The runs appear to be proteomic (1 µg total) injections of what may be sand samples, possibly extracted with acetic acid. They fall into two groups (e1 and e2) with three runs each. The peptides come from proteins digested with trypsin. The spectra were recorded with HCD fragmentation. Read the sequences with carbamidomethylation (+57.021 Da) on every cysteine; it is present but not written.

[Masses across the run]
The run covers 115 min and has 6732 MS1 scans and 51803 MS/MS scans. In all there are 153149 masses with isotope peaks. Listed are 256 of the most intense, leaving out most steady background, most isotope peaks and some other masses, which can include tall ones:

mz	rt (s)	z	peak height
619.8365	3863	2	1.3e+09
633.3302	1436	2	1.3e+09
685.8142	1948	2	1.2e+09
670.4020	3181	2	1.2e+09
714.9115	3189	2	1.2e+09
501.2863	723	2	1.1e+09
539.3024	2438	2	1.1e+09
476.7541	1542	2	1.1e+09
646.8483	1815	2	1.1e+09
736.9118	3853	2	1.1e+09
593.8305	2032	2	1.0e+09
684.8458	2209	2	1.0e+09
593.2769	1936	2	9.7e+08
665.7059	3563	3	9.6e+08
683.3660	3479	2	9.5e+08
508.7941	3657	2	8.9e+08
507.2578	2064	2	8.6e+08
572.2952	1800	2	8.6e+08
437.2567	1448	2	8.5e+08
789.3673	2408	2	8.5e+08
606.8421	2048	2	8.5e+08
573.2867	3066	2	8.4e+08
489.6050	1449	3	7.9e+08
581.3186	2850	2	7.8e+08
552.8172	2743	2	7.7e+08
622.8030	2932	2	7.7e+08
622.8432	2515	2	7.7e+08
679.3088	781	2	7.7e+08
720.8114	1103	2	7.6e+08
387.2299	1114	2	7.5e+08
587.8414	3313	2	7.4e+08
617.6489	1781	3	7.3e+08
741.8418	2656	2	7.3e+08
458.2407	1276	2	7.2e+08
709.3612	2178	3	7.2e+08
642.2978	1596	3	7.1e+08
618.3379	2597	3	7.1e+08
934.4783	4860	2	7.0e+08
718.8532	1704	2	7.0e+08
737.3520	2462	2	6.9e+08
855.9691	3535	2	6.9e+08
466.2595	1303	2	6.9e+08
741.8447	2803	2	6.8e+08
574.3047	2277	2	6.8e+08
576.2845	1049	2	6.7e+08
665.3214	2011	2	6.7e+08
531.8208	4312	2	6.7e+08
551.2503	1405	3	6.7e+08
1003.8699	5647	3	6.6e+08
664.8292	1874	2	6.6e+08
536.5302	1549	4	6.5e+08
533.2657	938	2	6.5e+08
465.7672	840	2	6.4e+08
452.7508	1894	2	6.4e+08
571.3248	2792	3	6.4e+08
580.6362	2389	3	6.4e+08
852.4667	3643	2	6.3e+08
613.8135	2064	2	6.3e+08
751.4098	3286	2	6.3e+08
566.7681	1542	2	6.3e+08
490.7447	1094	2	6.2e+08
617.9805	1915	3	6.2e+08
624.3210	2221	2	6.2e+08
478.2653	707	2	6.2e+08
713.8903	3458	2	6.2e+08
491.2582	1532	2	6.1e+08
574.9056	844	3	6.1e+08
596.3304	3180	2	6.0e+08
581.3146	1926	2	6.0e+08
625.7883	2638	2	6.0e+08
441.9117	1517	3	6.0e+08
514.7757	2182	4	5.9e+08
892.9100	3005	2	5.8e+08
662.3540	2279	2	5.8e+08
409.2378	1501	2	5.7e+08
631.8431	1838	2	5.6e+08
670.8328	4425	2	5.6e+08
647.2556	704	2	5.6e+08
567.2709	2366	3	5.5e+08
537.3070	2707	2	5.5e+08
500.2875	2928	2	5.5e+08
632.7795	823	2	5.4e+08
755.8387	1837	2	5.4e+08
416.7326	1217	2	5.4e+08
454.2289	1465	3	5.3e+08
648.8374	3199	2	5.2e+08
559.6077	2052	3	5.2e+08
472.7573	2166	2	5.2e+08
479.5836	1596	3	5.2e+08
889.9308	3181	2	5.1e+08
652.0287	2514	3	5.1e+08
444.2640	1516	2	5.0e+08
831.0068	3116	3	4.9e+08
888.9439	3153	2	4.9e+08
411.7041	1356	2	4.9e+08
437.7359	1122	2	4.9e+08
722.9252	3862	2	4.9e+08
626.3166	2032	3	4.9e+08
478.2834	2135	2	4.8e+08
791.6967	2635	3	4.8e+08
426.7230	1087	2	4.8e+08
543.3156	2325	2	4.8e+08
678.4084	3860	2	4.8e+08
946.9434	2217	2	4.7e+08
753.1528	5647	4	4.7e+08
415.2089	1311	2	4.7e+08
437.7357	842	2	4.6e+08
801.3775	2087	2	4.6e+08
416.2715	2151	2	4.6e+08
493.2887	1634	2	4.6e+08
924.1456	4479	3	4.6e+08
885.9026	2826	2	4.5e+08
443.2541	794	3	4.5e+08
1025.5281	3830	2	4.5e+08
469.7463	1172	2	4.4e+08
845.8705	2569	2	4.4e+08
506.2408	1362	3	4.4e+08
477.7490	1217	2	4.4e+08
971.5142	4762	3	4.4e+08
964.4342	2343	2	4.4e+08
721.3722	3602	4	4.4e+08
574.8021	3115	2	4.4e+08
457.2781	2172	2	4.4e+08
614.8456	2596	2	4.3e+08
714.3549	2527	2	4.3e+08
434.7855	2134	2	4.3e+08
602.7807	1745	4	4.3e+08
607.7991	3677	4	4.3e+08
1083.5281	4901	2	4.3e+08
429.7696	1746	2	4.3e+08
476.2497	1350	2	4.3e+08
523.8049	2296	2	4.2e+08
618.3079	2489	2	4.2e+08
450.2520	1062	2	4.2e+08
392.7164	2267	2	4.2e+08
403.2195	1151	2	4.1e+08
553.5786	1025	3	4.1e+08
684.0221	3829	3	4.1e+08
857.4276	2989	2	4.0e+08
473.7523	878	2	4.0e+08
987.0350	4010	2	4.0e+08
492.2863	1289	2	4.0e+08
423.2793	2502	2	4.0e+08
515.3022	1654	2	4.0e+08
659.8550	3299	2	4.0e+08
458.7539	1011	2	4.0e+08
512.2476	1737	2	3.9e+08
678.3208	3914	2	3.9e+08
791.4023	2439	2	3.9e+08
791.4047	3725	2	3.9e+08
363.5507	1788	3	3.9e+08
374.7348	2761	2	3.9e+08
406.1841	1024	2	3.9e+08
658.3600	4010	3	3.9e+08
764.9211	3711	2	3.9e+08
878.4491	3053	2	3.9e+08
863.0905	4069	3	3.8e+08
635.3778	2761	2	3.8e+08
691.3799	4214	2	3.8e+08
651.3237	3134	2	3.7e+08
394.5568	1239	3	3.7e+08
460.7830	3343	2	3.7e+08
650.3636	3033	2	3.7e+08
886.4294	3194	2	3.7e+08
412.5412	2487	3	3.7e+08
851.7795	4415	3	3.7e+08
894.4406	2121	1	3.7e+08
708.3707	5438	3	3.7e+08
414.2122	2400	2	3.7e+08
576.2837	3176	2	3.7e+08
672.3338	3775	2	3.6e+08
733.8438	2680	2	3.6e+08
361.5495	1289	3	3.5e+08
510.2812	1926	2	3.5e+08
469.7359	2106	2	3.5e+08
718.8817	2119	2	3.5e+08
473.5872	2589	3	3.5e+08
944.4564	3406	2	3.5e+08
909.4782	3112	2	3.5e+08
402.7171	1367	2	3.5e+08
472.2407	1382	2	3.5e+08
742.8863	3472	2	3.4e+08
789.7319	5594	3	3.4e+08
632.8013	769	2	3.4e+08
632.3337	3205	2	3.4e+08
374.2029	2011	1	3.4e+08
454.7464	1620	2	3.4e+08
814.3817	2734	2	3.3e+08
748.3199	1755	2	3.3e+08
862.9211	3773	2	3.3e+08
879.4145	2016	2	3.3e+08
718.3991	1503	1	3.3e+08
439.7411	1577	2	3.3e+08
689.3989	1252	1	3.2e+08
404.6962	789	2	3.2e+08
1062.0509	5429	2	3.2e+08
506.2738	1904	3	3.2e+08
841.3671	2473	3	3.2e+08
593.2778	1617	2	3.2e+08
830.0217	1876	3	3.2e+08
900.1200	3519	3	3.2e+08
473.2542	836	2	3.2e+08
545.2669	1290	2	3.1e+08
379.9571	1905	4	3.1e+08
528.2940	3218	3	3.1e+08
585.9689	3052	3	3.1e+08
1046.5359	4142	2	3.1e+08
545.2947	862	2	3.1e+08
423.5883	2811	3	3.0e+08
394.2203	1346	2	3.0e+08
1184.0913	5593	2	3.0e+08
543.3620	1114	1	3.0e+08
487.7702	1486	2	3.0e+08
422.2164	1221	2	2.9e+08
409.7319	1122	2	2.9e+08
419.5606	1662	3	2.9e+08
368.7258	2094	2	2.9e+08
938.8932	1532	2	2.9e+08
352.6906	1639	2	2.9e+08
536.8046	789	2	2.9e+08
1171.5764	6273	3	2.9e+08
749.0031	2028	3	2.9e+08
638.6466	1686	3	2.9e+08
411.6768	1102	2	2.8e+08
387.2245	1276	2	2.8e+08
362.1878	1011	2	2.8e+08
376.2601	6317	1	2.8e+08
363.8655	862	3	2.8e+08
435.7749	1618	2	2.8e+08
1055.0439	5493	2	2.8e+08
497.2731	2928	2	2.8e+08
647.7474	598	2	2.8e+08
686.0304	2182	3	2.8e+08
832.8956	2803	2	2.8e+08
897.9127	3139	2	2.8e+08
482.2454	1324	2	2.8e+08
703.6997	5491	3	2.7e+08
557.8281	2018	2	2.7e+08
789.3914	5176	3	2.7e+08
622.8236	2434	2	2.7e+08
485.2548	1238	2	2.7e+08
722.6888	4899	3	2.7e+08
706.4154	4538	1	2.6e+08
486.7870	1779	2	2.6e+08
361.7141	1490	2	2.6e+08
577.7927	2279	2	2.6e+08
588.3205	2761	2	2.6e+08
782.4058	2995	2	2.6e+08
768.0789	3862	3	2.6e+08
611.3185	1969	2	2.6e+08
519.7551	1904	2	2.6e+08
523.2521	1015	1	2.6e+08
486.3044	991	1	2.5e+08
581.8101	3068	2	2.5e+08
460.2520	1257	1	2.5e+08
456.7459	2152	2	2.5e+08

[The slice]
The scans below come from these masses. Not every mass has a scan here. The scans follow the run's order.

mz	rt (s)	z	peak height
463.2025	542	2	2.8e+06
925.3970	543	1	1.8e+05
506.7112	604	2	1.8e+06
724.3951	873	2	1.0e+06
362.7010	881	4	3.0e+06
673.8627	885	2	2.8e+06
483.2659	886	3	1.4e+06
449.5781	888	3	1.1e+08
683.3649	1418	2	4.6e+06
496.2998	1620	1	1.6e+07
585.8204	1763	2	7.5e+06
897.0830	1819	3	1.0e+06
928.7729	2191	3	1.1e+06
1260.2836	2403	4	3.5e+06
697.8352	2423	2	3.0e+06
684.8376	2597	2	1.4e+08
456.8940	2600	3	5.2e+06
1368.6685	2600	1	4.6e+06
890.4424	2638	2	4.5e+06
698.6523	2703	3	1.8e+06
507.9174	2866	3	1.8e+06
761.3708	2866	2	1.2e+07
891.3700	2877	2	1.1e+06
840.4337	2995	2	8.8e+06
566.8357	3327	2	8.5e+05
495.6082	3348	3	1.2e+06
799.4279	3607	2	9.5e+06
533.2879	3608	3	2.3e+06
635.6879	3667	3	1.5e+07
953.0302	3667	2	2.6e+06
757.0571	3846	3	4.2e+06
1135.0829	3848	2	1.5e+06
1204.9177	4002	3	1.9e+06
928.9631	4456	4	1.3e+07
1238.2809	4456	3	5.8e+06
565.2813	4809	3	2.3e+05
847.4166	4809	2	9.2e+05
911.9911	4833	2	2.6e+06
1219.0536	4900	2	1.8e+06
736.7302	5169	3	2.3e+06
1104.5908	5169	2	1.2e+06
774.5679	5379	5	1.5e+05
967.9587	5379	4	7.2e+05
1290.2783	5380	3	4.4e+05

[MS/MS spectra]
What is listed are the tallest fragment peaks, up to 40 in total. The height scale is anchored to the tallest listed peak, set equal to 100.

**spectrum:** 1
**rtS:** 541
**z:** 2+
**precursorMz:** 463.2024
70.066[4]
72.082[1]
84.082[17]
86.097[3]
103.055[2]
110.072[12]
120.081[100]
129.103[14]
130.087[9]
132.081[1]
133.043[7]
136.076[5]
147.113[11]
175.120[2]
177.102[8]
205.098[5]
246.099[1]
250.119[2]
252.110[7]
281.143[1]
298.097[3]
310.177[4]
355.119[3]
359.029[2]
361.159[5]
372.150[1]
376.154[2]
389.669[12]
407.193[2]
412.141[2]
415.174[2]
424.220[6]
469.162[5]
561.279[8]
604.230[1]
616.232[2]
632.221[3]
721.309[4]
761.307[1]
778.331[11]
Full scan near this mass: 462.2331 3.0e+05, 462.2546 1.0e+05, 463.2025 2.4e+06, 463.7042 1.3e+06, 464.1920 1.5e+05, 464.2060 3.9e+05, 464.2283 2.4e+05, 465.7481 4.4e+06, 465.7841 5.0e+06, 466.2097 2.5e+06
Labelled peaks: 147.113: y1, 310.177: y2, 424.220: y3, 561.279: y4, 281.143: y4²⁺, 721.309: y5, 361.159: y5²⁺, 778.331: y6, 389.669: y6²⁺, 205.098: b2, 616.232: b5, 129.103: y1-H2O, 130.087: y1-NH3, 407.193: y3-NH3, 761.307: y6-NH3, 177.102: a2, 252.110: HN internal, 298.097: CH internal, 355.119: GCH internal, 412.141: CHN internal, 415.174: HNY internal, 469.162: GCHN internal, 84.082: imm K-NH3, 110.072: imm H, 120.081: imm F, 133.043: imm C(cam), 136.076: imm Y
Interpretation: FGCHNYK, probability 99%

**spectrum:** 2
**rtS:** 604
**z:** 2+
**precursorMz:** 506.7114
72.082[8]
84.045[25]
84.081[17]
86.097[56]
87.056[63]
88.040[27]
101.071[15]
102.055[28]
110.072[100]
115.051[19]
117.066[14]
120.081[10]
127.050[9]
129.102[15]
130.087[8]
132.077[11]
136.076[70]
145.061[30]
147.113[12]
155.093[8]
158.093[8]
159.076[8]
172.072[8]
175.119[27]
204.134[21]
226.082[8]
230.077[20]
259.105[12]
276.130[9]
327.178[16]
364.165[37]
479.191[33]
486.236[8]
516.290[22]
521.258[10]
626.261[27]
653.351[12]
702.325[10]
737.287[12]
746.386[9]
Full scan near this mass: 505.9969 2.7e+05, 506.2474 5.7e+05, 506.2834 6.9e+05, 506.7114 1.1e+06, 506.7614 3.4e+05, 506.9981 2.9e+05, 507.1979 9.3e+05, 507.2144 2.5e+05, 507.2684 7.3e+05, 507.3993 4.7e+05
Labelled peaks: 147.113: y1, 204.134: y2, 364.165: y3, 479.191: y4, 626.261: y5, 145.061: b2, 259.105: b3, 129.102: y1-H2O, 130.087: y1-NH3, 737.287: y6-NH3, 127.050: b2-H2O, 117.066: a2, 84.045: imm Q-NH3, 84.081: imm K-NH3, 87.056: imm N, 88.040: imm D, 101.071: imm Q, 120.081: imm F
Interpretation: SGNQFDCGK, probability 99%

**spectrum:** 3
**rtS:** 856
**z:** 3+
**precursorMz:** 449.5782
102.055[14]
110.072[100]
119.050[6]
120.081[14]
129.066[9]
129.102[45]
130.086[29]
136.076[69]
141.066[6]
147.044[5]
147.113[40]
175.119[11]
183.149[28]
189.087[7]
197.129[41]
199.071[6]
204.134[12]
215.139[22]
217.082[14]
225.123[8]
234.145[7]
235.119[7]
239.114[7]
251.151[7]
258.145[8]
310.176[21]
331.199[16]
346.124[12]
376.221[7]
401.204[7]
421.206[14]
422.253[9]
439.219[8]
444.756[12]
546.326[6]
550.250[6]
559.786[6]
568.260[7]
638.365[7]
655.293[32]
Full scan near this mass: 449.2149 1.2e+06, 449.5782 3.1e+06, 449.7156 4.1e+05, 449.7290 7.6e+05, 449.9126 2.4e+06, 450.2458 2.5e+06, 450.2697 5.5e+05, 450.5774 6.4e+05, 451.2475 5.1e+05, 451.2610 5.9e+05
Labelled peaks: 147.113: y1, 234.145: y2, 331.199: y3, 638.365: y6, 376.221: y7²⁺, 444.756: y8²⁺, 129.102: y1-H2O, 130.086: y1-NH3, 110.072: imm H
Interpretation: NGSTVHIGIHPSK, probability 99%

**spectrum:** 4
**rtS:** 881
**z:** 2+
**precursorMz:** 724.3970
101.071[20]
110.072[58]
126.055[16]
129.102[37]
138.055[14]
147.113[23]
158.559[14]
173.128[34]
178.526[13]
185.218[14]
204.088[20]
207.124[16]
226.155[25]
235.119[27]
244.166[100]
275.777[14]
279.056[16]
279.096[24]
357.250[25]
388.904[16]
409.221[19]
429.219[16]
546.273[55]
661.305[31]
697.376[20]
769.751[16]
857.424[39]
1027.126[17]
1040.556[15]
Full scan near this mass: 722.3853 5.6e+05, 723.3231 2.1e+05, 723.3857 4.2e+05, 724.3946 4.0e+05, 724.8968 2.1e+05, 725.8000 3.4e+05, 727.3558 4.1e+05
Labelled peaks: 147.113: y1, 244.166: y2, 357.250: y3, 409.221: b4, 546.273: b5, 661.305: b6, 857.424: b8, 429.219: b8²⁺, 129.102: y1-H2O, 226.155: y2-H2O, 173.128: a2, 207.124: PH-CO internal, 235.119: PH internal, 110.072: imm H
Interpretation: VTHAHDPVPHLPK, probability 99%

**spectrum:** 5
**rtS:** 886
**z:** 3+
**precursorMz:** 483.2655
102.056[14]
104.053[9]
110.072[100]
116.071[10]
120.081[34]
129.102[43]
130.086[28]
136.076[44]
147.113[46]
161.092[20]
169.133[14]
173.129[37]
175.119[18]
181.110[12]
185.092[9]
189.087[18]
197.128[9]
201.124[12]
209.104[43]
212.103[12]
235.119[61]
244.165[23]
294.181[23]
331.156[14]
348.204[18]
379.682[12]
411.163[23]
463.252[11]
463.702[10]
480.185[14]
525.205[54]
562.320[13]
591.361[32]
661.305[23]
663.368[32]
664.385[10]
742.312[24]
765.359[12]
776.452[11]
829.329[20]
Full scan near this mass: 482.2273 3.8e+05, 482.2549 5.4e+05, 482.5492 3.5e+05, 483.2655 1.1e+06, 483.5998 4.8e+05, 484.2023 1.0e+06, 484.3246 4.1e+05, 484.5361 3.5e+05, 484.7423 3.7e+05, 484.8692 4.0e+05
The same neutral mass as scan 4, at another charge and at about the same time. Recurring here: scan 4's b6, y1 and y2.
Labelled peaks: 147.113: y1, 244.165: y2, 591.361: y5, 201.124: b2, 661.305: b6, 331.156: b6²⁺, 379.682: b7²⁺, 129.102: y1-H2O, 130.086: y1-NH3, 173.129: a2, 294.181: PVP internal, 348.204: PHL internal, 110.072: imm H
Interpretation: VTHAHDPVPHLPK, probability 99%

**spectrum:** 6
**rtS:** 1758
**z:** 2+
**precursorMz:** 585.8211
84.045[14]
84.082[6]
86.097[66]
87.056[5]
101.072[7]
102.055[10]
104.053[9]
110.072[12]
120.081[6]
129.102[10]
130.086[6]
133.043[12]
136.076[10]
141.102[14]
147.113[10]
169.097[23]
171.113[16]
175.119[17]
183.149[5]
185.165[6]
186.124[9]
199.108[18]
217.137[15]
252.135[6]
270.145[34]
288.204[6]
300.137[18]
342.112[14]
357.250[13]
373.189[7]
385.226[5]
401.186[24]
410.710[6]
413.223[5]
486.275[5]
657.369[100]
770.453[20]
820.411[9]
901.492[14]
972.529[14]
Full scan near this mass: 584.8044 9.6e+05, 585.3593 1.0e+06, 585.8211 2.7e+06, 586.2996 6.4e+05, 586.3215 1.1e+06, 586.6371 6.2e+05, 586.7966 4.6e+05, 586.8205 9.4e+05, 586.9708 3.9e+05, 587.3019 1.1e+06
Labelled peaks: 175.119: y1, 657.369: y6, 770.453: y7, 901.492: y8, 972.529: y9, 199.108: b2, 270.145: b3, 401.186: b4, 252.135: b3-H2O, 171.113: a2, 373.189: a4, 141.102: PA-CO internal, 169.097: PA internal, 300.137: PAM internal, 413.223: PAMI internal, 84.045: imm Q-NH3, 86.097: imm L/I, 101.072: imm Q, 104.053: imm M
Interpretation: TPAMIPASVQR, probability 99%

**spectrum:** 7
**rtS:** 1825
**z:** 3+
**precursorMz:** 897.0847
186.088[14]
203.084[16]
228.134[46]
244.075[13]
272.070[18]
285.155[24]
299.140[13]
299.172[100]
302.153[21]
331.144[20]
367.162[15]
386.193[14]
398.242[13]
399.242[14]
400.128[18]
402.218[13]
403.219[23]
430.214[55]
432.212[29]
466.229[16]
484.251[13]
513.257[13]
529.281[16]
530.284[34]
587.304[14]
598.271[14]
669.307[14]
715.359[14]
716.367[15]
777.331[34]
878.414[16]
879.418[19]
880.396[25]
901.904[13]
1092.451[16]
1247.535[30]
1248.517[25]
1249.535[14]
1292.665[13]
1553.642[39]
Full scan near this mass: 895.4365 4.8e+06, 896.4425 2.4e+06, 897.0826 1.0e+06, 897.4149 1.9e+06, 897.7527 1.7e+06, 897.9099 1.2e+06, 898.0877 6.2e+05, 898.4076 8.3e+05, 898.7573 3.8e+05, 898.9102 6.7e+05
Labelled peaks: nothing assigned
Interpretation: unassigned

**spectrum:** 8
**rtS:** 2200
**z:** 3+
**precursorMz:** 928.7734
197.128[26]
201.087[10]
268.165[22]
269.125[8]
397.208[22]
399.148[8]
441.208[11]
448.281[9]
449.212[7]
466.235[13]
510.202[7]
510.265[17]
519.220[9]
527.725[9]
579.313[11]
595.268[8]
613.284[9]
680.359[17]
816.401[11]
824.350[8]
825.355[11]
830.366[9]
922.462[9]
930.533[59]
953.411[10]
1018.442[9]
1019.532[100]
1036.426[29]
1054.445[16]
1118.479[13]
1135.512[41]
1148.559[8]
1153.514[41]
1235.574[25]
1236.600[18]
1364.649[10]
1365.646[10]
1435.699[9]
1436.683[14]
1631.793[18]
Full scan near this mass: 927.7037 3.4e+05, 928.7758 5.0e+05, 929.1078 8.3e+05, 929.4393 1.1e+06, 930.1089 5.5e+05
Labelled peaks: 448.281: y4, 579.313: y5, 680.359: y6, 922.462: y9, 1019.532: y10, 510.265: y10²⁺, 1148.559: y11, 1235.574: y12, 1364.649: y13, 1435.699: y14, 1631.793: y16, 816.401: y16²⁺, 466.235: b4, 824.350: b7, 953.411: b8, 1054.445: b9, 527.725: b9²⁺, 1153.514: b10, 449.212: b4-NH3, 1036.426: b9-H2O, 519.220: b9-NH3²⁺, 1135.512: b10-H2O, 197.128: VP internal, 201.087: AE internal, 268.165: PVA internal, 269.125: PGN internal, 397.208: PVAE internal, 441.208: PGNAT internal, 613.284: PVAESE internal, 1365.646: y13+i
Interpretation: QTHVDNEETVPVAESEPGNATMSTLK, probability 99%

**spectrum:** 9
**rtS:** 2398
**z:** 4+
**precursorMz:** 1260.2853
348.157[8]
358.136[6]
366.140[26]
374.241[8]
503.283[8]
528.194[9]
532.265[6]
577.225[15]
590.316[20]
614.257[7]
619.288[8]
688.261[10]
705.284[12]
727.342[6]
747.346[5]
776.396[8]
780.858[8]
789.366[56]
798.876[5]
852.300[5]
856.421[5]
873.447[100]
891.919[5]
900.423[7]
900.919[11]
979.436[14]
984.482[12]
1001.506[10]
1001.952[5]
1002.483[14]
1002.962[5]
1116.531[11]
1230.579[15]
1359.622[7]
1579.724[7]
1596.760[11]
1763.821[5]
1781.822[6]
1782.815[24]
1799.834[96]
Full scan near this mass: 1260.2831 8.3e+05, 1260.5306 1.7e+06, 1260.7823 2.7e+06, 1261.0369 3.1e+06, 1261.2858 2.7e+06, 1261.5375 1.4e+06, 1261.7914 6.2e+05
Labelled peaks: nothing assigned
Interpretation: none found

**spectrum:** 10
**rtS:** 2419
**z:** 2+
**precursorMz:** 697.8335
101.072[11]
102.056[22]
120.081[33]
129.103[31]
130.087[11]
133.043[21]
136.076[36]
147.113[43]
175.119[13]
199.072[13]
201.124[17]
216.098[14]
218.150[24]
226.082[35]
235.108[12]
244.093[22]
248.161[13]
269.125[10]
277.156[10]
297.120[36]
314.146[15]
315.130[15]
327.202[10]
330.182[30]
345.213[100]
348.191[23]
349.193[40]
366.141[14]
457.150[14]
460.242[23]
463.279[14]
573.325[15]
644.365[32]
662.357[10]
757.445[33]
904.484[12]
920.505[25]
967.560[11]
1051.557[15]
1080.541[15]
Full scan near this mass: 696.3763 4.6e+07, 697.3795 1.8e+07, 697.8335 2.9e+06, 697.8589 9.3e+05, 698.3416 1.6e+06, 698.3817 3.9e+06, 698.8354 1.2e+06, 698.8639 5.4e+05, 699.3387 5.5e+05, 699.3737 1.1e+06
Labelled peaks: 147.113: y1, 248.161: y2, 345.213: y3, 460.242: y4, 573.325: y5, 644.365: y6, 757.445: y7, 920.505: y8, 1080.541: y9, 244.093: b2, 315.130: b3, 129.103: y1-H2O, 130.087: y1-NH3, 327.202: y3-H2O, 226.082: b2-H2O, 297.120: b3-H2O, 457.150: b4-H2O, 102.056: a1, 216.098: a2, 277.156: YL internal, 348.191: YLA internal, 133.043: imm C(cam), 136.076: imm Y
Interpretation: ENACYLALDPTK, probability 99%

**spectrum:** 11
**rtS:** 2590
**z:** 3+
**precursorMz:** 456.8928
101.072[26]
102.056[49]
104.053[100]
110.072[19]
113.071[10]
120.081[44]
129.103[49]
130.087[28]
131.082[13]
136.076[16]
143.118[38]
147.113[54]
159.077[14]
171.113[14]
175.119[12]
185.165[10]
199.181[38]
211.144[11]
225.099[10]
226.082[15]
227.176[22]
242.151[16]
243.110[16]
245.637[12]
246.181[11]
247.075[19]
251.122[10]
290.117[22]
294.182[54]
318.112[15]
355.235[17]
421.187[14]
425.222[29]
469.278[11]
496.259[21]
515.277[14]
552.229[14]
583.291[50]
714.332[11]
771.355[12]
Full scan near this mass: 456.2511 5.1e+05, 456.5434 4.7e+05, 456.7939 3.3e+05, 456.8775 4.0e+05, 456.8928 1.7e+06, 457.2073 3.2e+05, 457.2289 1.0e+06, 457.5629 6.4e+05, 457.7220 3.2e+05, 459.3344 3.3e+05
Labelled peaks: 147.113: y1, 294.182: y2, 425.222: y3, 496.259: y4, 583.291: y5, 714.332: y6, 771.355: y7, 227.176: b2, 355.235: b3, 469.278: b4, 129.103: y1-H2O, 130.087: y1-NH3, 199.181: a2, 131.082: SA-CO internal, 159.077: SA internal, 242.151: IQ internal, 243.110: QN internal, 290.117: MSA internal, 318.112: EGM internal, 101.072: imm Q, 102.056: imm E, 104.053: imm M, 120.081: imm F
Interpretation: IIQNEGMSAMFK, probability 99%

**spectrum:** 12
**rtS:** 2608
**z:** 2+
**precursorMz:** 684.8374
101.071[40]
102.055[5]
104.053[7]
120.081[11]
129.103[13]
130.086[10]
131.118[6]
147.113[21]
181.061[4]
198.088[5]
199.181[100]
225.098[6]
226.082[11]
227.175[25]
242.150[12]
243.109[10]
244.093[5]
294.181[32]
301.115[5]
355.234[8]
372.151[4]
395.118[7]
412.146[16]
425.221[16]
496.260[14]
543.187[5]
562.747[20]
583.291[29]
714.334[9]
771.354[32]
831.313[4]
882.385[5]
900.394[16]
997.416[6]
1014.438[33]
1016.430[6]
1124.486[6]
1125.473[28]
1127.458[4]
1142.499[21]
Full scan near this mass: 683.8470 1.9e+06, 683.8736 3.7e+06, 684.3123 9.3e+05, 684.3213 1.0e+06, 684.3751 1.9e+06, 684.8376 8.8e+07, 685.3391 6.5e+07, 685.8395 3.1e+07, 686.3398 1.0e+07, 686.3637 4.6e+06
Same neutral mass as scan 11, in a different charge state and at about the same time. Recurring here: scan 11's b3, y1, y2, y3, y4, y5, y6 and y7.
Labelled peaks: 147.113: y1, 294.181: y2, 425.221: y3, 496.260: y4, 583.291: y5, 714.334: y6, 771.354: y7, 900.394: y8, 1014.438: y9, 1142.499: y10, 227.175: b2, 355.234: b3, 129.103: y1-H2O, 130.086: y1-NH3, 882.385: y8-H2O, 997.416: y9-NH3, 1124.486: y10-H2O, 1125.473: y10-NH3, 562.747: y10-H2O²⁺, 199.181: a2, 226.082: NE-H2O internal, 242.150: IQ internal, 243.109: QN internal, 244.093: NE internal, 301.115: NEG internal, 372.151: QNE internal, 101.071: imm Q, 102.055: imm E, 104.053: imm M, 120.081: imm F
Interpretation: IIQNEGMSAMFK, probability 99%

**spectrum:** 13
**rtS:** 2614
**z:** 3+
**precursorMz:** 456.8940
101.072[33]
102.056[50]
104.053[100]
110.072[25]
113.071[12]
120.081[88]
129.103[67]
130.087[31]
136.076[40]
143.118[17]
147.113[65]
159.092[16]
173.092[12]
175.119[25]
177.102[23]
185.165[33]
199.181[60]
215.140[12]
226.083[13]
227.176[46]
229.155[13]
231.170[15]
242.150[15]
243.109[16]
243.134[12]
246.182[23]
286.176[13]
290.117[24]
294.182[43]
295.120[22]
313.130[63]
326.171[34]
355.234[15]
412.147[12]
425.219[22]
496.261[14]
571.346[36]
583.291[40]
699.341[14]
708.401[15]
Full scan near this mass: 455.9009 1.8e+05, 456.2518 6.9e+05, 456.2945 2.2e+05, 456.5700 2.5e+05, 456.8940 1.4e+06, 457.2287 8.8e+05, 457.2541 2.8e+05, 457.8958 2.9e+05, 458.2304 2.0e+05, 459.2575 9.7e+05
Same neutral mass as scan 12, in a different charge state and at about the same time. The peaks in common include that scan's b2, b3, y1, y2, y3, y4 and y5.
Labelled peaks: 147.113: y1, 294.182: y2, 425.219: y3, 496.261: y4, 583.291: y5, 227.176: b2, 355.234: b3, 129.103: y1-H2O, 130.087: y1-NH3, 199.181: a2, 242.150: IQ internal, 243.109: QN internal, 290.117: MSA internal, 101.072: imm Q, 102.056: imm E, 104.053: imm M, 120.081: imm F
Interpretation: IIQNEGMSAMFK, probability 99%

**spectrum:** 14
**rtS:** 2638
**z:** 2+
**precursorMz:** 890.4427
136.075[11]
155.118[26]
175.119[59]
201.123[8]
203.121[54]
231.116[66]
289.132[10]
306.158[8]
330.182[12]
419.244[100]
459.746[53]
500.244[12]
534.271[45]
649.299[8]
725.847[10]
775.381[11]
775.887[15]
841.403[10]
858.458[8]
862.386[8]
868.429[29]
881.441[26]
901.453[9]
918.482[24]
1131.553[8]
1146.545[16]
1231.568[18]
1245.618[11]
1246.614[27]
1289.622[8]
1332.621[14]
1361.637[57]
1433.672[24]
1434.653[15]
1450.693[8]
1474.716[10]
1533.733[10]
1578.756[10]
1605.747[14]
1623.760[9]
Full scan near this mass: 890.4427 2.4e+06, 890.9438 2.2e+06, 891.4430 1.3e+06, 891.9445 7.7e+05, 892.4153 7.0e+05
Labelled peaks: 175.119: y1, 306.158: y2, 419.244: y3, 534.271: y4, 649.299: y5, 918.482: y7, 1450.693: y13, 725.847: y13²⁺, 775.381: y14²⁺, 231.116: b2, 330.182: b3, 862.386: b9, 1246.614: b12, 1361.637: b13, 1474.716: b14, 1605.747: b15, 289.132: y2-NH3, 901.453: y7-NH3, 1231.568: y11-NH3, 1332.621: y12-NH3, 1433.672: y13-NH3, 203.121: a2, 881.441: parent-H2O²⁺, 201.123: VT internal, 500.244: DLRD internal, 775.887: y14²⁺+i
Interpretation: VMVTTGGTDLRDDIMR, probability 99%

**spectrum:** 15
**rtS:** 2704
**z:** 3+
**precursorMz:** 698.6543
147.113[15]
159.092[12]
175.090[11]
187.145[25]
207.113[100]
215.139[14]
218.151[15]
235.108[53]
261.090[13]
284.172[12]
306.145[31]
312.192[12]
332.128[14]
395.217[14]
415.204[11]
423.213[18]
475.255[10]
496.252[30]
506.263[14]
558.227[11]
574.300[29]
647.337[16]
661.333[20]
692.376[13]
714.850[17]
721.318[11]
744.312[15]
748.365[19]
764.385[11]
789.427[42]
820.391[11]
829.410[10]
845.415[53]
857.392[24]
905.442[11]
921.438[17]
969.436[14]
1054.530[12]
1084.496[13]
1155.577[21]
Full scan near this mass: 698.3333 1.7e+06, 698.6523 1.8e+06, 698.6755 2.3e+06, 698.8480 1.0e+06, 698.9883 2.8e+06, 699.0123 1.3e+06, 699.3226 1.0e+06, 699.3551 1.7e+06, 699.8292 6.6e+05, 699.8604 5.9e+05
Labelled peaks: 147.113: y1, 574.300: y5, 661.333: y6, 748.365: y7, 845.415: y8, 423.213: y8²⁺, 558.227: b4, 744.312: b5, 857.392: b6, 159.092: imm W
Interpretation: YEHQWLMSSSPSSPSGWK, probability 90%
Likely interfering peptide: SFAMEVCLTGNHVTAQEAK, charge 3, m/z 698.33; its peaks: 218.151: y2, 235.108: b2, 306.145: b3, 475.255: y4, 647.337: y6, 1054.530: y10, 1155.577: y11

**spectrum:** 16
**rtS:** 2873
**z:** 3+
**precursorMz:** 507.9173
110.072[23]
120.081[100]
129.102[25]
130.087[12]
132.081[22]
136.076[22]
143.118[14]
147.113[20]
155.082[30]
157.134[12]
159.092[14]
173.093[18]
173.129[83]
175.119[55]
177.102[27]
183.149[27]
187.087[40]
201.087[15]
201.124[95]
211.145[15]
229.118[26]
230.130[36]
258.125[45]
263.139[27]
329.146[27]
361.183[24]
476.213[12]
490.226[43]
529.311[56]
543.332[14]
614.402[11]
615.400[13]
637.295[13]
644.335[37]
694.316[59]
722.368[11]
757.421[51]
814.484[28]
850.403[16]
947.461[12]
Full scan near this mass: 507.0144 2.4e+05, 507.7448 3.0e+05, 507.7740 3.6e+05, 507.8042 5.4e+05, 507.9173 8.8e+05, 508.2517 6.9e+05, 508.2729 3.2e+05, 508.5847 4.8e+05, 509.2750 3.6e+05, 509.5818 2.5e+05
Labelled peaks: 175.119: y1, 361.183: y3, 490.226: y4, 637.295: y5, 694.316: y6, 850.403: y8, 947.461: y9, 201.087: b2, 329.146: b3, 476.213: b4, 173.093: a2, 120.081: imm F
Interpretation: AEQFVPGVGFEADR, probability 99%

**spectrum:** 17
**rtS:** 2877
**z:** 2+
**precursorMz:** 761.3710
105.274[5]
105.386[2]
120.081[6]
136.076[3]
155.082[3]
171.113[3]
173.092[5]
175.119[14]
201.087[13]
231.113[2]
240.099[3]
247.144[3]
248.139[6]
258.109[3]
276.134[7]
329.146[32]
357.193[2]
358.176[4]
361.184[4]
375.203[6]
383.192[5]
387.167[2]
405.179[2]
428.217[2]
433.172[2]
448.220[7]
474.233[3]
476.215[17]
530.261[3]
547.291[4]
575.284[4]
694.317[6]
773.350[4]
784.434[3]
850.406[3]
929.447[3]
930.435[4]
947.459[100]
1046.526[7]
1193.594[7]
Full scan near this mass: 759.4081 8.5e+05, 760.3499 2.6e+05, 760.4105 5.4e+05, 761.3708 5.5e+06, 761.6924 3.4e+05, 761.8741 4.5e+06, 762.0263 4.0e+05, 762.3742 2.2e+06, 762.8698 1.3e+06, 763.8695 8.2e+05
The same neutral mass as scan 16, at another charge and at about the same time. Shared peaks include that scan's b2, b3, b4, y1, y3, y6, y8 and y9.
Labelled peaks: 175.119: y1, 361.184: y3, 694.317: y6, 850.406: y8, 947.459: y9, 474.233: y9²⁺, 1046.526: y10, 1193.594: y11, 201.087: b2, 329.146: b3, 476.215: b4, 575.284: b5, 929.447: y9-H2O, 930.435: y9-NH3, 173.092: a2, 448.220: a4, 547.291: a5, 155.082: PG internal, 240.099: EQ-H2O internal, 247.144: FV internal, 248.139: QF-CO internal, 258.109: EQ internal, 276.134: QF internal, 375.203: QFV internal, 387.167: EQF-H2O internal, 405.179: EQF internal, 120.081: imm F
Interpretation: AEQFVPGVGFEADR, probability 99%

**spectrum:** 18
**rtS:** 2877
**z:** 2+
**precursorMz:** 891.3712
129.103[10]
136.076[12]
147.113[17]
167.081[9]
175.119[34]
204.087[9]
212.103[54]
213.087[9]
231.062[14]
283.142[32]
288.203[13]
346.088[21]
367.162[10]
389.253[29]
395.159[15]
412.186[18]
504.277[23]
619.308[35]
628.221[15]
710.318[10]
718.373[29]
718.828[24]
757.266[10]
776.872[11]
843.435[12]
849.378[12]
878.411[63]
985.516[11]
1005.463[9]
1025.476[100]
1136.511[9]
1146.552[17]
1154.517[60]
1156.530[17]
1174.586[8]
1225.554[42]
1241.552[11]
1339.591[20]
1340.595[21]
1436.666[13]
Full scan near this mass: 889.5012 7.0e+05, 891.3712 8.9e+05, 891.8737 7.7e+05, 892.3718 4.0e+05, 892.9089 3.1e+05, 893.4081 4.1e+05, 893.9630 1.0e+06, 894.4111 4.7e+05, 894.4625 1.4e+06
Labelled peaks: 175.119: y1, 288.203: y2, 389.253: y3, 504.277: y4, 619.308: y5, 718.373: y6, 878.411: y7, 1025.476: y8, 1154.517: y9, 1225.554: y10, 1339.591: y11, 718.828: y12²⁺, 231.062: b2, 346.088: b3, 628.221: b6, 757.266: b7, 1136.511: y9-H2O, 710.318: y12-NH3²⁺, 212.103: PN internal, 213.087: DP internal, 283.142: PNA internal, 412.186: PNAE internal, 1340.595: y11+i
Interpretation: DDDPNAEFCVDDTLR, probability 99%

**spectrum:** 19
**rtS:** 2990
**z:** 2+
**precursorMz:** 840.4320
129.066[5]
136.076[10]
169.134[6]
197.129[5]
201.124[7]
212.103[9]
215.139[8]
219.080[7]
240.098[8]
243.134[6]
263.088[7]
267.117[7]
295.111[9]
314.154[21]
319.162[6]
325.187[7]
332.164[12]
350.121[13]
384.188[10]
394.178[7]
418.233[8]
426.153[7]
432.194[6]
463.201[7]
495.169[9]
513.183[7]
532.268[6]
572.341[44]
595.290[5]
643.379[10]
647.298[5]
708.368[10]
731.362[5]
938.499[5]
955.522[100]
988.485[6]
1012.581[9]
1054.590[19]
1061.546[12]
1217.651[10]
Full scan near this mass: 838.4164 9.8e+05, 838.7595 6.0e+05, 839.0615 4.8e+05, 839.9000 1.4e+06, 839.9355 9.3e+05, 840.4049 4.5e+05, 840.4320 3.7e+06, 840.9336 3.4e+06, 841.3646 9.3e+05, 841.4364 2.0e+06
Labelled peaks: 572.341: y5, 643.379: y6, 955.522: y9, 1054.590: y10, 1217.651: y11, 201.124: b2, 332.164: b3, 463.201: b4, 938.499: y9-NH3, 731.362: y13-H2O²⁺, 314.154: b3-H2O, 169.134: VP-CO internal, 197.129: VP internal, 212.103: PN internal, 215.139: IT internal, 219.080: SM internal, 263.088: MM internal, 267.117: MY-CO internal, 295.111: MY internal, 325.187: PNI internal, 350.121: SMM internal, 384.188: PSQA internal, 394.178: MYV internal, 426.153: MMY internal, 513.183: SMMY internal, 136.076: imm Y
Interpretation: LSMMYVPSQAPNITK, probability 99%

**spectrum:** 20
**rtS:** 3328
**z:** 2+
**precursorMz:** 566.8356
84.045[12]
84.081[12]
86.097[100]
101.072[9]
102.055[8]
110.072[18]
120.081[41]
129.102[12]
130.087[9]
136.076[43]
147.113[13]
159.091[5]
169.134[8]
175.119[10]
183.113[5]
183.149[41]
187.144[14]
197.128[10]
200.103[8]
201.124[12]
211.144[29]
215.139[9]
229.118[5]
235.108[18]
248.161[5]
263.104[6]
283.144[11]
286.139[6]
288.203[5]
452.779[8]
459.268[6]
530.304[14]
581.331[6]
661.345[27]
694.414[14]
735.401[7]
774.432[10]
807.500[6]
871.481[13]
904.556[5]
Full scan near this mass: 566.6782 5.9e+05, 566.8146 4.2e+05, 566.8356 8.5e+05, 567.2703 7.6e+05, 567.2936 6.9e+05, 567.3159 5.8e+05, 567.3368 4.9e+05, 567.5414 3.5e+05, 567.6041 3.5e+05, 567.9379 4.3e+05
Labelled peaks: 147.113: y1, 248.161: y2, 581.331: y5, 694.414: y6, 807.500: y7, 904.556: y8, 452.779: y8²⁺, 229.118: b2, 129.102: y1-H2O, 130.087: y1-NH3, 201.124: a2, 84.081: imm K-NH3, 86.097: imm L/I, 120.081: imm F
Interpretation: LDPIIFSVTK, probability 99%
Likely interfering peptide: DFPLMAAVNR, charge 2, m/z 567.29; its peaks: 175.119: y1, 263.104: b2, 459.268: y4, 530.304: y5, 661.345: y6, 774.432: y7, 871.481: y8

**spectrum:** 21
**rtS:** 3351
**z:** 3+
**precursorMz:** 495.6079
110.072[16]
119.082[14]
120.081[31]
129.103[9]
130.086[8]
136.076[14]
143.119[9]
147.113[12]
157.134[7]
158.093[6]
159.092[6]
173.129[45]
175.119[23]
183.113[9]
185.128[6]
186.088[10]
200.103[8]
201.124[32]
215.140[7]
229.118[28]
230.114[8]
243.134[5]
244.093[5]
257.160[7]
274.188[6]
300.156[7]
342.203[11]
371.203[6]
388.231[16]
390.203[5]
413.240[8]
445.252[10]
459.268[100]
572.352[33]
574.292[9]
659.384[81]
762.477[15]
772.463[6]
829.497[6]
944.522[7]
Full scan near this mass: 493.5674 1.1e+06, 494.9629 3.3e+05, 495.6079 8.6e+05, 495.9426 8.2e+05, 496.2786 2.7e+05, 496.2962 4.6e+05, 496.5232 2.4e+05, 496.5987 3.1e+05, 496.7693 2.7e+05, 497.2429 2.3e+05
Labelled peaks: 175.119: y1, 274.188: y2, 388.231: y3, 459.268: y4, 572.352: y5, 659.384: y6, 772.463: y7, 829.497: y8, 944.522: y9, 229.118: b2, 342.203: b3, 413.240: b4, 158.093: y1-NH3, 257.160: y2-NH3, 371.203: y3-NH3, 201.124: a2, 157.134: LA-CO internal, 185.128: LA internal, 186.088: AN internal, 200.103: AQ internal, 244.093: QD internal, 300.156: DLA internal
Interpretation: IDLAQDGLSIANVR, probability 99%

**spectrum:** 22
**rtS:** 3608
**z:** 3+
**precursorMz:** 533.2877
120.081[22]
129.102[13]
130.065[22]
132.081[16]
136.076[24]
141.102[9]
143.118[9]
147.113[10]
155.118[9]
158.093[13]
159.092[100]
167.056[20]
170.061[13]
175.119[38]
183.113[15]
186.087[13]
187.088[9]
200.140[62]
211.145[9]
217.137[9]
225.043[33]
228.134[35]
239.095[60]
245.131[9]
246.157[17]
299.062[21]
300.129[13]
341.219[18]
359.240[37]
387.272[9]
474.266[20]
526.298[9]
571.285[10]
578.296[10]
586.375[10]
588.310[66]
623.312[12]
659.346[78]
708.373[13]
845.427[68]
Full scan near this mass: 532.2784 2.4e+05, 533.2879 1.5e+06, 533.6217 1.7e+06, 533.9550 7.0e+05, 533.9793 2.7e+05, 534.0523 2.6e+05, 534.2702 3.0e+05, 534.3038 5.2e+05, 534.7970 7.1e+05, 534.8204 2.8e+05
Labelled peaks: 175.119: y1, 246.157: y2, 359.240: y3, 474.266: y4, 588.310: y5, 659.346: y6, 845.427: y7, 228.134: b2, 341.219: b3, 526.298: b5, 158.093: y1-NH3, 571.285: y5-NH3, 623.312: b7-NH3, 200.140: a2, 186.087: NA internal, 300.129: NAGG internal, 159.092: imm W
Interpretation: NLINAGGIWANDIAR, probability 99%

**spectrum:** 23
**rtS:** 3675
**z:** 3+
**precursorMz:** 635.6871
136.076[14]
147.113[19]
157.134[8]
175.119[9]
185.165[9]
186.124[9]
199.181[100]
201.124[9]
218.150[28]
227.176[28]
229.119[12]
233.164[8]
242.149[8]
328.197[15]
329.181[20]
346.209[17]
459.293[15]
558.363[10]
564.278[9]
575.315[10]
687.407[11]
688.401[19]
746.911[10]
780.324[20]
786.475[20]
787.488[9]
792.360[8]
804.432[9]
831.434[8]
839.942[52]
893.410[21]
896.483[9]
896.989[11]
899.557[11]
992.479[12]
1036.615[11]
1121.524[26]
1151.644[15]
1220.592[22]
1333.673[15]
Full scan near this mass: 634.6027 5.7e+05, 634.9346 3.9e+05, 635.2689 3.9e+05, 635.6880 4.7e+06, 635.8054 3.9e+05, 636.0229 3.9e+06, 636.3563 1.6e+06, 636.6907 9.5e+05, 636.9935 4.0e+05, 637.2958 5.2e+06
Labelled peaks: 147.113: y1, 218.150: y2, 346.209: y3, 459.293: y4, 558.363: y5, 687.407: y6, 786.475: y7, 899.557: y8, 1036.615: y9, 1151.644: y10, 746.911: y13²⁺, 839.942: y15²⁺, 896.483: y16²⁺, 227.176: b2, 201.124: y2-NH3, 328.197: y3-H2O, 329.181: y3-NH3, 831.434: y15-NH3²⁺, 199.181: a2, 229.119: LD internal, 242.149: IQ internal, 896.989: y16²⁺+i
Interpretation: IIADNNLDHIVEVIQAK, probability 99%

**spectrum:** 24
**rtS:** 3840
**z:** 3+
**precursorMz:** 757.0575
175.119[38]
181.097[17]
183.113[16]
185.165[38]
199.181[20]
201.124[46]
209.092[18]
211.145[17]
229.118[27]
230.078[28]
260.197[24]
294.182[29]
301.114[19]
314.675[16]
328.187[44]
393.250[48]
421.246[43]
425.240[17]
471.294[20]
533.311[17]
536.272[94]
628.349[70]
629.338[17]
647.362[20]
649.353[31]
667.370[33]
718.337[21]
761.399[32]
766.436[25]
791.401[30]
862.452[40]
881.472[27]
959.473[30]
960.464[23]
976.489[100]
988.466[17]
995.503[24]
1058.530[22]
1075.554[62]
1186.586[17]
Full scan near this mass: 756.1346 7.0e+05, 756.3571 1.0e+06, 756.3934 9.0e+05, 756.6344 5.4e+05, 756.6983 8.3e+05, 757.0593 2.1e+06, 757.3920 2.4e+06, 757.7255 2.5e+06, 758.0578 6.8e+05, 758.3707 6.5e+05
Labelled peaks: 260.197: y2, 533.311: y4, 647.362: y5, 761.399: y6, 862.452: y7, 976.489: y8, 1075.554: y9, 667.370: b6, 766.436: b7, 881.472: b8, 995.503: b9, 959.473: y8-NH3, 1058.530: y9-NH3, 1186.586: y10-NH3, 209.092: b2-H2O, 421.246: b4-H2O, 536.272: b5-H2O, 649.353: b6-H2O, 201.124: DI-CO internal, 211.145: PL internal, 229.118: DI internal, 230.078: DN internal, 301.114: DNA internal, 328.187: LVD internal, 425.240: PLVD internal
Interpretation: EPLVDIVDNAQVNTNNCLLK, probability 99%

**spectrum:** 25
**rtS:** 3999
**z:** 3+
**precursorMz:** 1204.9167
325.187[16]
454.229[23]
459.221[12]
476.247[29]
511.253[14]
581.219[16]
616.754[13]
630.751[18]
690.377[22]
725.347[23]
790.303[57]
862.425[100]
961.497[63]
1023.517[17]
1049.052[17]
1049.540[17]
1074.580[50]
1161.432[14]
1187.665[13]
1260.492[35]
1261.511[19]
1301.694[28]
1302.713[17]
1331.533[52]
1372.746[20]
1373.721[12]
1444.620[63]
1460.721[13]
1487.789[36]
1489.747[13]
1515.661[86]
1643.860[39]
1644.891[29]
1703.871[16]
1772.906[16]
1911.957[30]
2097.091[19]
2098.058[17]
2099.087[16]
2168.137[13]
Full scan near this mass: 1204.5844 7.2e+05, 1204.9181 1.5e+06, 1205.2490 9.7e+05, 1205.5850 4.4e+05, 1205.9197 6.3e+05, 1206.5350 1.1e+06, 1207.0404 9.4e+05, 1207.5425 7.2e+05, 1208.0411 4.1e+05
Labelled peaks: 476.247: y4, 690.377: y6, 862.425: y8, 961.497: y9, 1074.580: y10, 1187.665: y11, 1301.694: y12, 1372.746: y13, 1487.789: y14, 1643.860: y16, 1772.906: y17, 2097.091: y20, 1049.052: y20²⁺, 2168.137: y21, 790.303: b7, 1161.432: b10, 581.219: b10²⁺, 1260.492: b11, 630.751: b11²⁺, 1331.533: b12, 1444.620: b13, 1515.661: b14, 459.221: y4-NH3, 1460.721: y28-NH3²⁺, 325.187: PNL internal, 454.229: PNLE internal, 511.253: PNLEG internal
Interpretation: YTADSHDPCNVAIAPNLEGVDANLLVGDTLSNQK as its M+1 isotope, probability 95%; alternatively YTADSHDPCNVAIAPN(deam)LEGVDANLLVGDTLSNQK, probability 5%

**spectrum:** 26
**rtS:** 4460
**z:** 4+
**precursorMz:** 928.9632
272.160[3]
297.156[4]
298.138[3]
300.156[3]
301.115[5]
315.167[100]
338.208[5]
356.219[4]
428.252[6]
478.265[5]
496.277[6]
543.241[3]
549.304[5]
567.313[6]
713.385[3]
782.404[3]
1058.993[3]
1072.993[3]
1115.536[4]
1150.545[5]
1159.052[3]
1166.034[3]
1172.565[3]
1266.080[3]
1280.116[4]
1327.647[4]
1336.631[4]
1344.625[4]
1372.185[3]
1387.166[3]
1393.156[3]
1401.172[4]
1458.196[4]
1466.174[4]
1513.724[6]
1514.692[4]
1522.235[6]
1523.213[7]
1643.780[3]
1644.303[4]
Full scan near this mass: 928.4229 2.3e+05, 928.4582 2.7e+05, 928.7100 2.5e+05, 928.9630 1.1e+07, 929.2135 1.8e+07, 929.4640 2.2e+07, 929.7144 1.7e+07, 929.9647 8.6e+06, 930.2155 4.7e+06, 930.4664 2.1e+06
Labelled peaks: 315.167: y3, 428.252: y4, 356.219: b3, 713.385: b7, 1058.993: b20²⁺, 1115.536: b21²⁺, 1280.116: b24²⁺, 1372.185: b26²⁺, 1522.235: b29²⁺, 297.156: y3-H2O, 298.138: y3-NH3, 338.208: b3-H2O, 496.277: b5-H2O, 567.313: b6-H2O, 782.404: b8-H2O, 1327.647: b25-H2O²⁺, 1513.724: b29-NH3²⁺, 272.160: LGT internal, 300.156: GEI internal, 301.115: DGQ internal
Interpretation: EILGTAQSVGCTIDGQHPHDIIESIANGEIEIPAQ, probability 90%

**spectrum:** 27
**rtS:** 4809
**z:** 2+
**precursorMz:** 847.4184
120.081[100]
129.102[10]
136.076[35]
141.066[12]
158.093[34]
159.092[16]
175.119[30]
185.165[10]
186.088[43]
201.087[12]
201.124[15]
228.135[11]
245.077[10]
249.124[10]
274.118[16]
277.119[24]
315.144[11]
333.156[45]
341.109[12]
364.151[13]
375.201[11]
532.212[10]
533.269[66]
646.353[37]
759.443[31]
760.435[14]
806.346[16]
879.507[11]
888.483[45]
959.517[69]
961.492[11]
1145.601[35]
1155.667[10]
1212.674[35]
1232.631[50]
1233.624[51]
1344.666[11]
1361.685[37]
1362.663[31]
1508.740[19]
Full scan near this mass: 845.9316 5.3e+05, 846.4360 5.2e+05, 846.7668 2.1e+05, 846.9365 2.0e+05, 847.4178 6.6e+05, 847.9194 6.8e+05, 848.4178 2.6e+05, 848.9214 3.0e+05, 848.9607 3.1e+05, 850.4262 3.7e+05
Labelled peaks: 175.119: y1, 375.201: y3, 533.269: y5, 646.353: y6, 759.443: y7, 888.483: y8, 959.517: y9, 1145.601: y10, 1232.631: y11, 1361.685: y12, 1508.740: y13, 186.088: b2, 333.156: b3, 806.346: b7, 315.144: b3-H2O, 532.212: b5-NH3, 158.093: a2, 201.087: AE internal, 249.124: FE-CO internal, 274.118: SW internal, 277.119: FE internal, 364.151: FES internal, 120.081: imm F, 159.092: imm W, 1233.624: y11+i
Interpretation: NAFESWAELLGTAER, probability 99%

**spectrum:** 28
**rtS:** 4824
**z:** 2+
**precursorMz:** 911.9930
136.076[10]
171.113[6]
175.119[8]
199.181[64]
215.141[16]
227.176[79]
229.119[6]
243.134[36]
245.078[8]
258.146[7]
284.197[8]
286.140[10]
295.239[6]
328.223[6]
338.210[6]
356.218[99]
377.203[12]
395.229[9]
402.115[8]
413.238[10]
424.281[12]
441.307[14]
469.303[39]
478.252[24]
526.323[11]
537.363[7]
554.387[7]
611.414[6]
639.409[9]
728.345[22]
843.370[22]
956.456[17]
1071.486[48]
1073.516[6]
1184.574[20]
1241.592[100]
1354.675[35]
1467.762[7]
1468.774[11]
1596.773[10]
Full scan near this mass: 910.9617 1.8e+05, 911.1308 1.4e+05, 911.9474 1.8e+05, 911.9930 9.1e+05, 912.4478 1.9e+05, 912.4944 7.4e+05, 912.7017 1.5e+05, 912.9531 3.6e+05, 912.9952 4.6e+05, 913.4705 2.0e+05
Labelled peaks: 377.203: y3, 478.252: y4, 728.345: y6, 843.370: y7, 956.456: y8, 1071.486: y9, 1184.574: y10, 1241.592: y11, 1354.675: y12, 1467.762: y13, 227.176: b2, 356.218: b3, 469.303: b4, 639.409: b6, 258.146: y2-H2O, 338.210: b3-H2O, 199.181: a2, 328.223: a3, 441.307: a4, 611.414: a6, 171.113: LG internal, 215.141: LE-CO internal, 229.119: ID internal, 243.134: LE internal, 284.197: LLG internal, 286.140: GID internal, 413.238: ELLG internal, 136.076: imm Y, 1468.774: y13+i
Interpretation: LLELLGIDIDSYTTEK, probability 50%; alternatively LLEILGIDIDSYTTEK, probability 50%

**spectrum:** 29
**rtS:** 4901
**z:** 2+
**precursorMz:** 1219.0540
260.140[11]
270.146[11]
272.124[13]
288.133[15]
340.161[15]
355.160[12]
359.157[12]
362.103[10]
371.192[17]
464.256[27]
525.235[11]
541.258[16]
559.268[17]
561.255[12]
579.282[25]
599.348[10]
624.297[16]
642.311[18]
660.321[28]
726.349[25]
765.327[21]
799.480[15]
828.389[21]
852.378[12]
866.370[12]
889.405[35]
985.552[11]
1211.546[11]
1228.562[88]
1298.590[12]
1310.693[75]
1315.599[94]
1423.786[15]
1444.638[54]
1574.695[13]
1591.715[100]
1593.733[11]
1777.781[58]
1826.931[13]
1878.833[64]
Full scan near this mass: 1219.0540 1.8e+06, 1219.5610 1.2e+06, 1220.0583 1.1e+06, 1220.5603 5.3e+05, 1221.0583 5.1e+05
Labelled peaks: 464.256: y4, 579.282: y5, 726.349: y6, 889.405: y7, 1228.562: y10, 1315.599: y11, 1444.638: y12, 1591.715: y13, 1777.781: y14, 1878.833: y15, 272.124: b3, 359.157: b4, 559.268: b6, 660.321: b7, 1211.546: y10-NH3, 1298.590: y11-NH3, 1574.695: y13-NH3, 541.258: b6-H2O, 642.311: b7-H2O, 828.389: b8-H2O, 260.140: TW-CO internal, 288.133: TW internal, 340.161: PNQ internal
Interpretation: GDVSSLTWFESPNQYFDSMVK, probability 99%

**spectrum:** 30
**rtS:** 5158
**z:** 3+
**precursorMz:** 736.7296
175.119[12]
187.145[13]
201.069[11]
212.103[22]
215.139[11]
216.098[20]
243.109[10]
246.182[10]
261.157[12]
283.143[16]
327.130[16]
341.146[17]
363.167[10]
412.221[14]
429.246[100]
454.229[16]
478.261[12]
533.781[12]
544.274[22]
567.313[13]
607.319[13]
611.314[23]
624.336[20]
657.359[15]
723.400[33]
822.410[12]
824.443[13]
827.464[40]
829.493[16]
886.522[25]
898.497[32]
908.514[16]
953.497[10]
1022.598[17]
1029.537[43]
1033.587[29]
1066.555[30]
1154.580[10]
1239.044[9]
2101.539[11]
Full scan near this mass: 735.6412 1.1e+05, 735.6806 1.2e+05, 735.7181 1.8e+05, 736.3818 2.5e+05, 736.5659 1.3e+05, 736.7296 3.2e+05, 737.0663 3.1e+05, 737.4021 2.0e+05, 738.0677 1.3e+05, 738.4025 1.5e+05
Labelled peaks: 261.157: y2, 429.246: y4, 544.274: y5, 657.359: y6, 827.464: y8, 898.497: y9, 1029.537: y10, 212.103: b2, 341.146: b3, 454.229: b4, 567.313: b5, 624.336: b6, 723.400: b7, 824.443: b8, 1066.555: b10, 412.221: y4-NH3, 216.098: TN internal, 243.109: NQ internal, 283.143: PAN internal
Interpretation: NPEILGVTNQLMAGLLDPANK, probability 99%

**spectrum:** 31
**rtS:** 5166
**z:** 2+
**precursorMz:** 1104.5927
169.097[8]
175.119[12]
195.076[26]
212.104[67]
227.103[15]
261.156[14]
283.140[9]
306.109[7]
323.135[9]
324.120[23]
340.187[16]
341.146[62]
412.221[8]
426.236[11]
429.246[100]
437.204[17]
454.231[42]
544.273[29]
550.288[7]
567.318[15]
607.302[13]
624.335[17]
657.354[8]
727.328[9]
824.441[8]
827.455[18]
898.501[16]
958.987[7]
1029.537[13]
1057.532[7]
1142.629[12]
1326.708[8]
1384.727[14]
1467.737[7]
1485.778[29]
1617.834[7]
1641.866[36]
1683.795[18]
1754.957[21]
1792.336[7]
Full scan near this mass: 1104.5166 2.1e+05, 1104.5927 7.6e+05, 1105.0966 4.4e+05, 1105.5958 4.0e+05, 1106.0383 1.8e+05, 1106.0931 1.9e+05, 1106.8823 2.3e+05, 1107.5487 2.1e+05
Same neutral mass as scan 30, at another charge and at about the same time. Shared peaks include scan 30's b6, y2, y4, y5, y6, y8, y9 and y10.
Labelled peaks: 261.156: y2, 429.246: y4, 544.273: y5, 657.354: y6, 827.455: y8, 898.501: y9, 1029.537: y10, 1142.629: y11, 1384.727: y13, 1485.778: y14, 1641.866: y16, 1754.957: y17, 212.104: b2, 341.146: b3, 454.231: b4, 567.318: b5, 624.335: b6, 412.221: y4-NH3, 195.076: b2-NH3, 323.135: b3-H2O, 324.120: b3-NH3, 437.204: b4-NH3, 550.288: b5-NH3, 426.236: a4, 169.097: PA internal, 227.103: PE internal, 283.140: PAN internal, 340.187: PEI internal
Interpretation: NPEILGVTNQLMAGLLDPANK, probability 99%

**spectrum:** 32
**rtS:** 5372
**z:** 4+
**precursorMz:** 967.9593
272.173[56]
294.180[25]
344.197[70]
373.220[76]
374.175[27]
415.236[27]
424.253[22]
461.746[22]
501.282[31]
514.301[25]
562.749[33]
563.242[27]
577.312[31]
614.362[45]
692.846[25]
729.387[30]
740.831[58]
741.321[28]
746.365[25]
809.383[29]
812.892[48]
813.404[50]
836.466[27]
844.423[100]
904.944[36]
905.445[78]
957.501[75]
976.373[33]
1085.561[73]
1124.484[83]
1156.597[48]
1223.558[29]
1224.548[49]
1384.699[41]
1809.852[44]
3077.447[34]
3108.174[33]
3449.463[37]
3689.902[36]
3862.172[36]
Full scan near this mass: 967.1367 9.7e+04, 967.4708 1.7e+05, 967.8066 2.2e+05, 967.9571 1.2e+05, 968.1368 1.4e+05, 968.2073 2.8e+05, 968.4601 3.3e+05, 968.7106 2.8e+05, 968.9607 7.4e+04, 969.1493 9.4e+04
Labelled peaks: 272.173: y2, 373.220: y3, 501.282: y4, 614.362: y5, 729.387: y6, 844.423: y7, 957.501: y8, 1085.561: y9, 1156.597: y10, 1384.699: y12, 692.846: y12²⁺, 809.383: b7, 1124.484: b10, 562.749: b10²⁺, 1223.558: b11, 740.831: b13²⁺
Interpretation: EHQLEATEDAVQEVLNESFDAEDLAQLDDLQTPR, probability 90%

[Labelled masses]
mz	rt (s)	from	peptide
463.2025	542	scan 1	FGCHNYK
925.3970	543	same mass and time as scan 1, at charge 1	FGCHNYK
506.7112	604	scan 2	SGNQFDCGK
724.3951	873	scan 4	VTHAHDPVPHLPK
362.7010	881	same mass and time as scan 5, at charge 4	VTHAHDPVPHLPK
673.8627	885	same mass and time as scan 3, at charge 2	NGSTVHIGIHPSK
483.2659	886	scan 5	VTHAHDPVPHLPK
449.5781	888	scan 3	NGSTVHIGIHPSK
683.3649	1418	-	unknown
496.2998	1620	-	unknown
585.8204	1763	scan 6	TPAMIPASVQR
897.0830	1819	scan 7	unknown
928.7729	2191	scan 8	QTHVDNEETVPVAESEPGNATMSTLK
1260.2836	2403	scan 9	unknown
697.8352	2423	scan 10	ENACYLALDPTK
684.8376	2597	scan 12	IIQNEGMSAMFK
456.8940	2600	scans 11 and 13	IIQNEGMSAMFK
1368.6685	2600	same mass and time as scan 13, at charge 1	IIQNEGMSAMFK
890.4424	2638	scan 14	VMVTTGGTDLRDDIMR
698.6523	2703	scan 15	YEHQWLMSSSPSSPSGWK
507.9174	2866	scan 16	AEQFVPGVGFEADR
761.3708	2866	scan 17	AEQFVPGVGFEADR
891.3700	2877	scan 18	DDDPNAEFCVDDTLR
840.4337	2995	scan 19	LSMMYVPSQAPNITK
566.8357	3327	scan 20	LDPIIFSVTK
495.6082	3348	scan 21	IDLAQDGLSIANVR
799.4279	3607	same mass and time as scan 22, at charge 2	NLINAGGIWANDIAR
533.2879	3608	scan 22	NLINAGGIWANDIAR
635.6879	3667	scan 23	IIADNNLDHIVEVIQAK
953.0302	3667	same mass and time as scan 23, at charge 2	IIADNNLDHIVEVIQAK
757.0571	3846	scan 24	EPLVDIVDNAQVNTNNCLLK
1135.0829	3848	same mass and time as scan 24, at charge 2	EPLVDIVDNAQVNTNNCLLK
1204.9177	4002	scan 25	YTADSHDPCNVAIAPNLEGVDANLLVGDTLSNQK as its M+1 isotope
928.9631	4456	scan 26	EILGTAQSVGCTIDGQHPHDIIESIANGEIEIPAQ
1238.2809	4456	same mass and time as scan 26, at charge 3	EILGTAQSVGCTIDGQHPHDIIESIANGEIEIPAQ
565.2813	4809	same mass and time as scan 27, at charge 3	NAFESWAELLGTAER
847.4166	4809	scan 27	NAFESWAELLGTAER
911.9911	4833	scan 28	LLELLGIDIDSYTTEK (I or L uncertain)
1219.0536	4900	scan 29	GDVSSLTWFESPNQYFDSMVK
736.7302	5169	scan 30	NPEILGVTNQLMAGLLDPANK
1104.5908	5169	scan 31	NPEILGVTNQLMAGLLDPANK
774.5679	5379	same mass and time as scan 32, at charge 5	EHQLEATEDAVQEVLNESFDAEDLAQLDDLQTPR
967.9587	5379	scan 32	EHQLEATEDAVQEVLNESFDAEDLAQLDDLQTPR
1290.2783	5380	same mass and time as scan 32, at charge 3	EHQLEATEDAVQEVLNESFDAEDLAQLDDLQTPR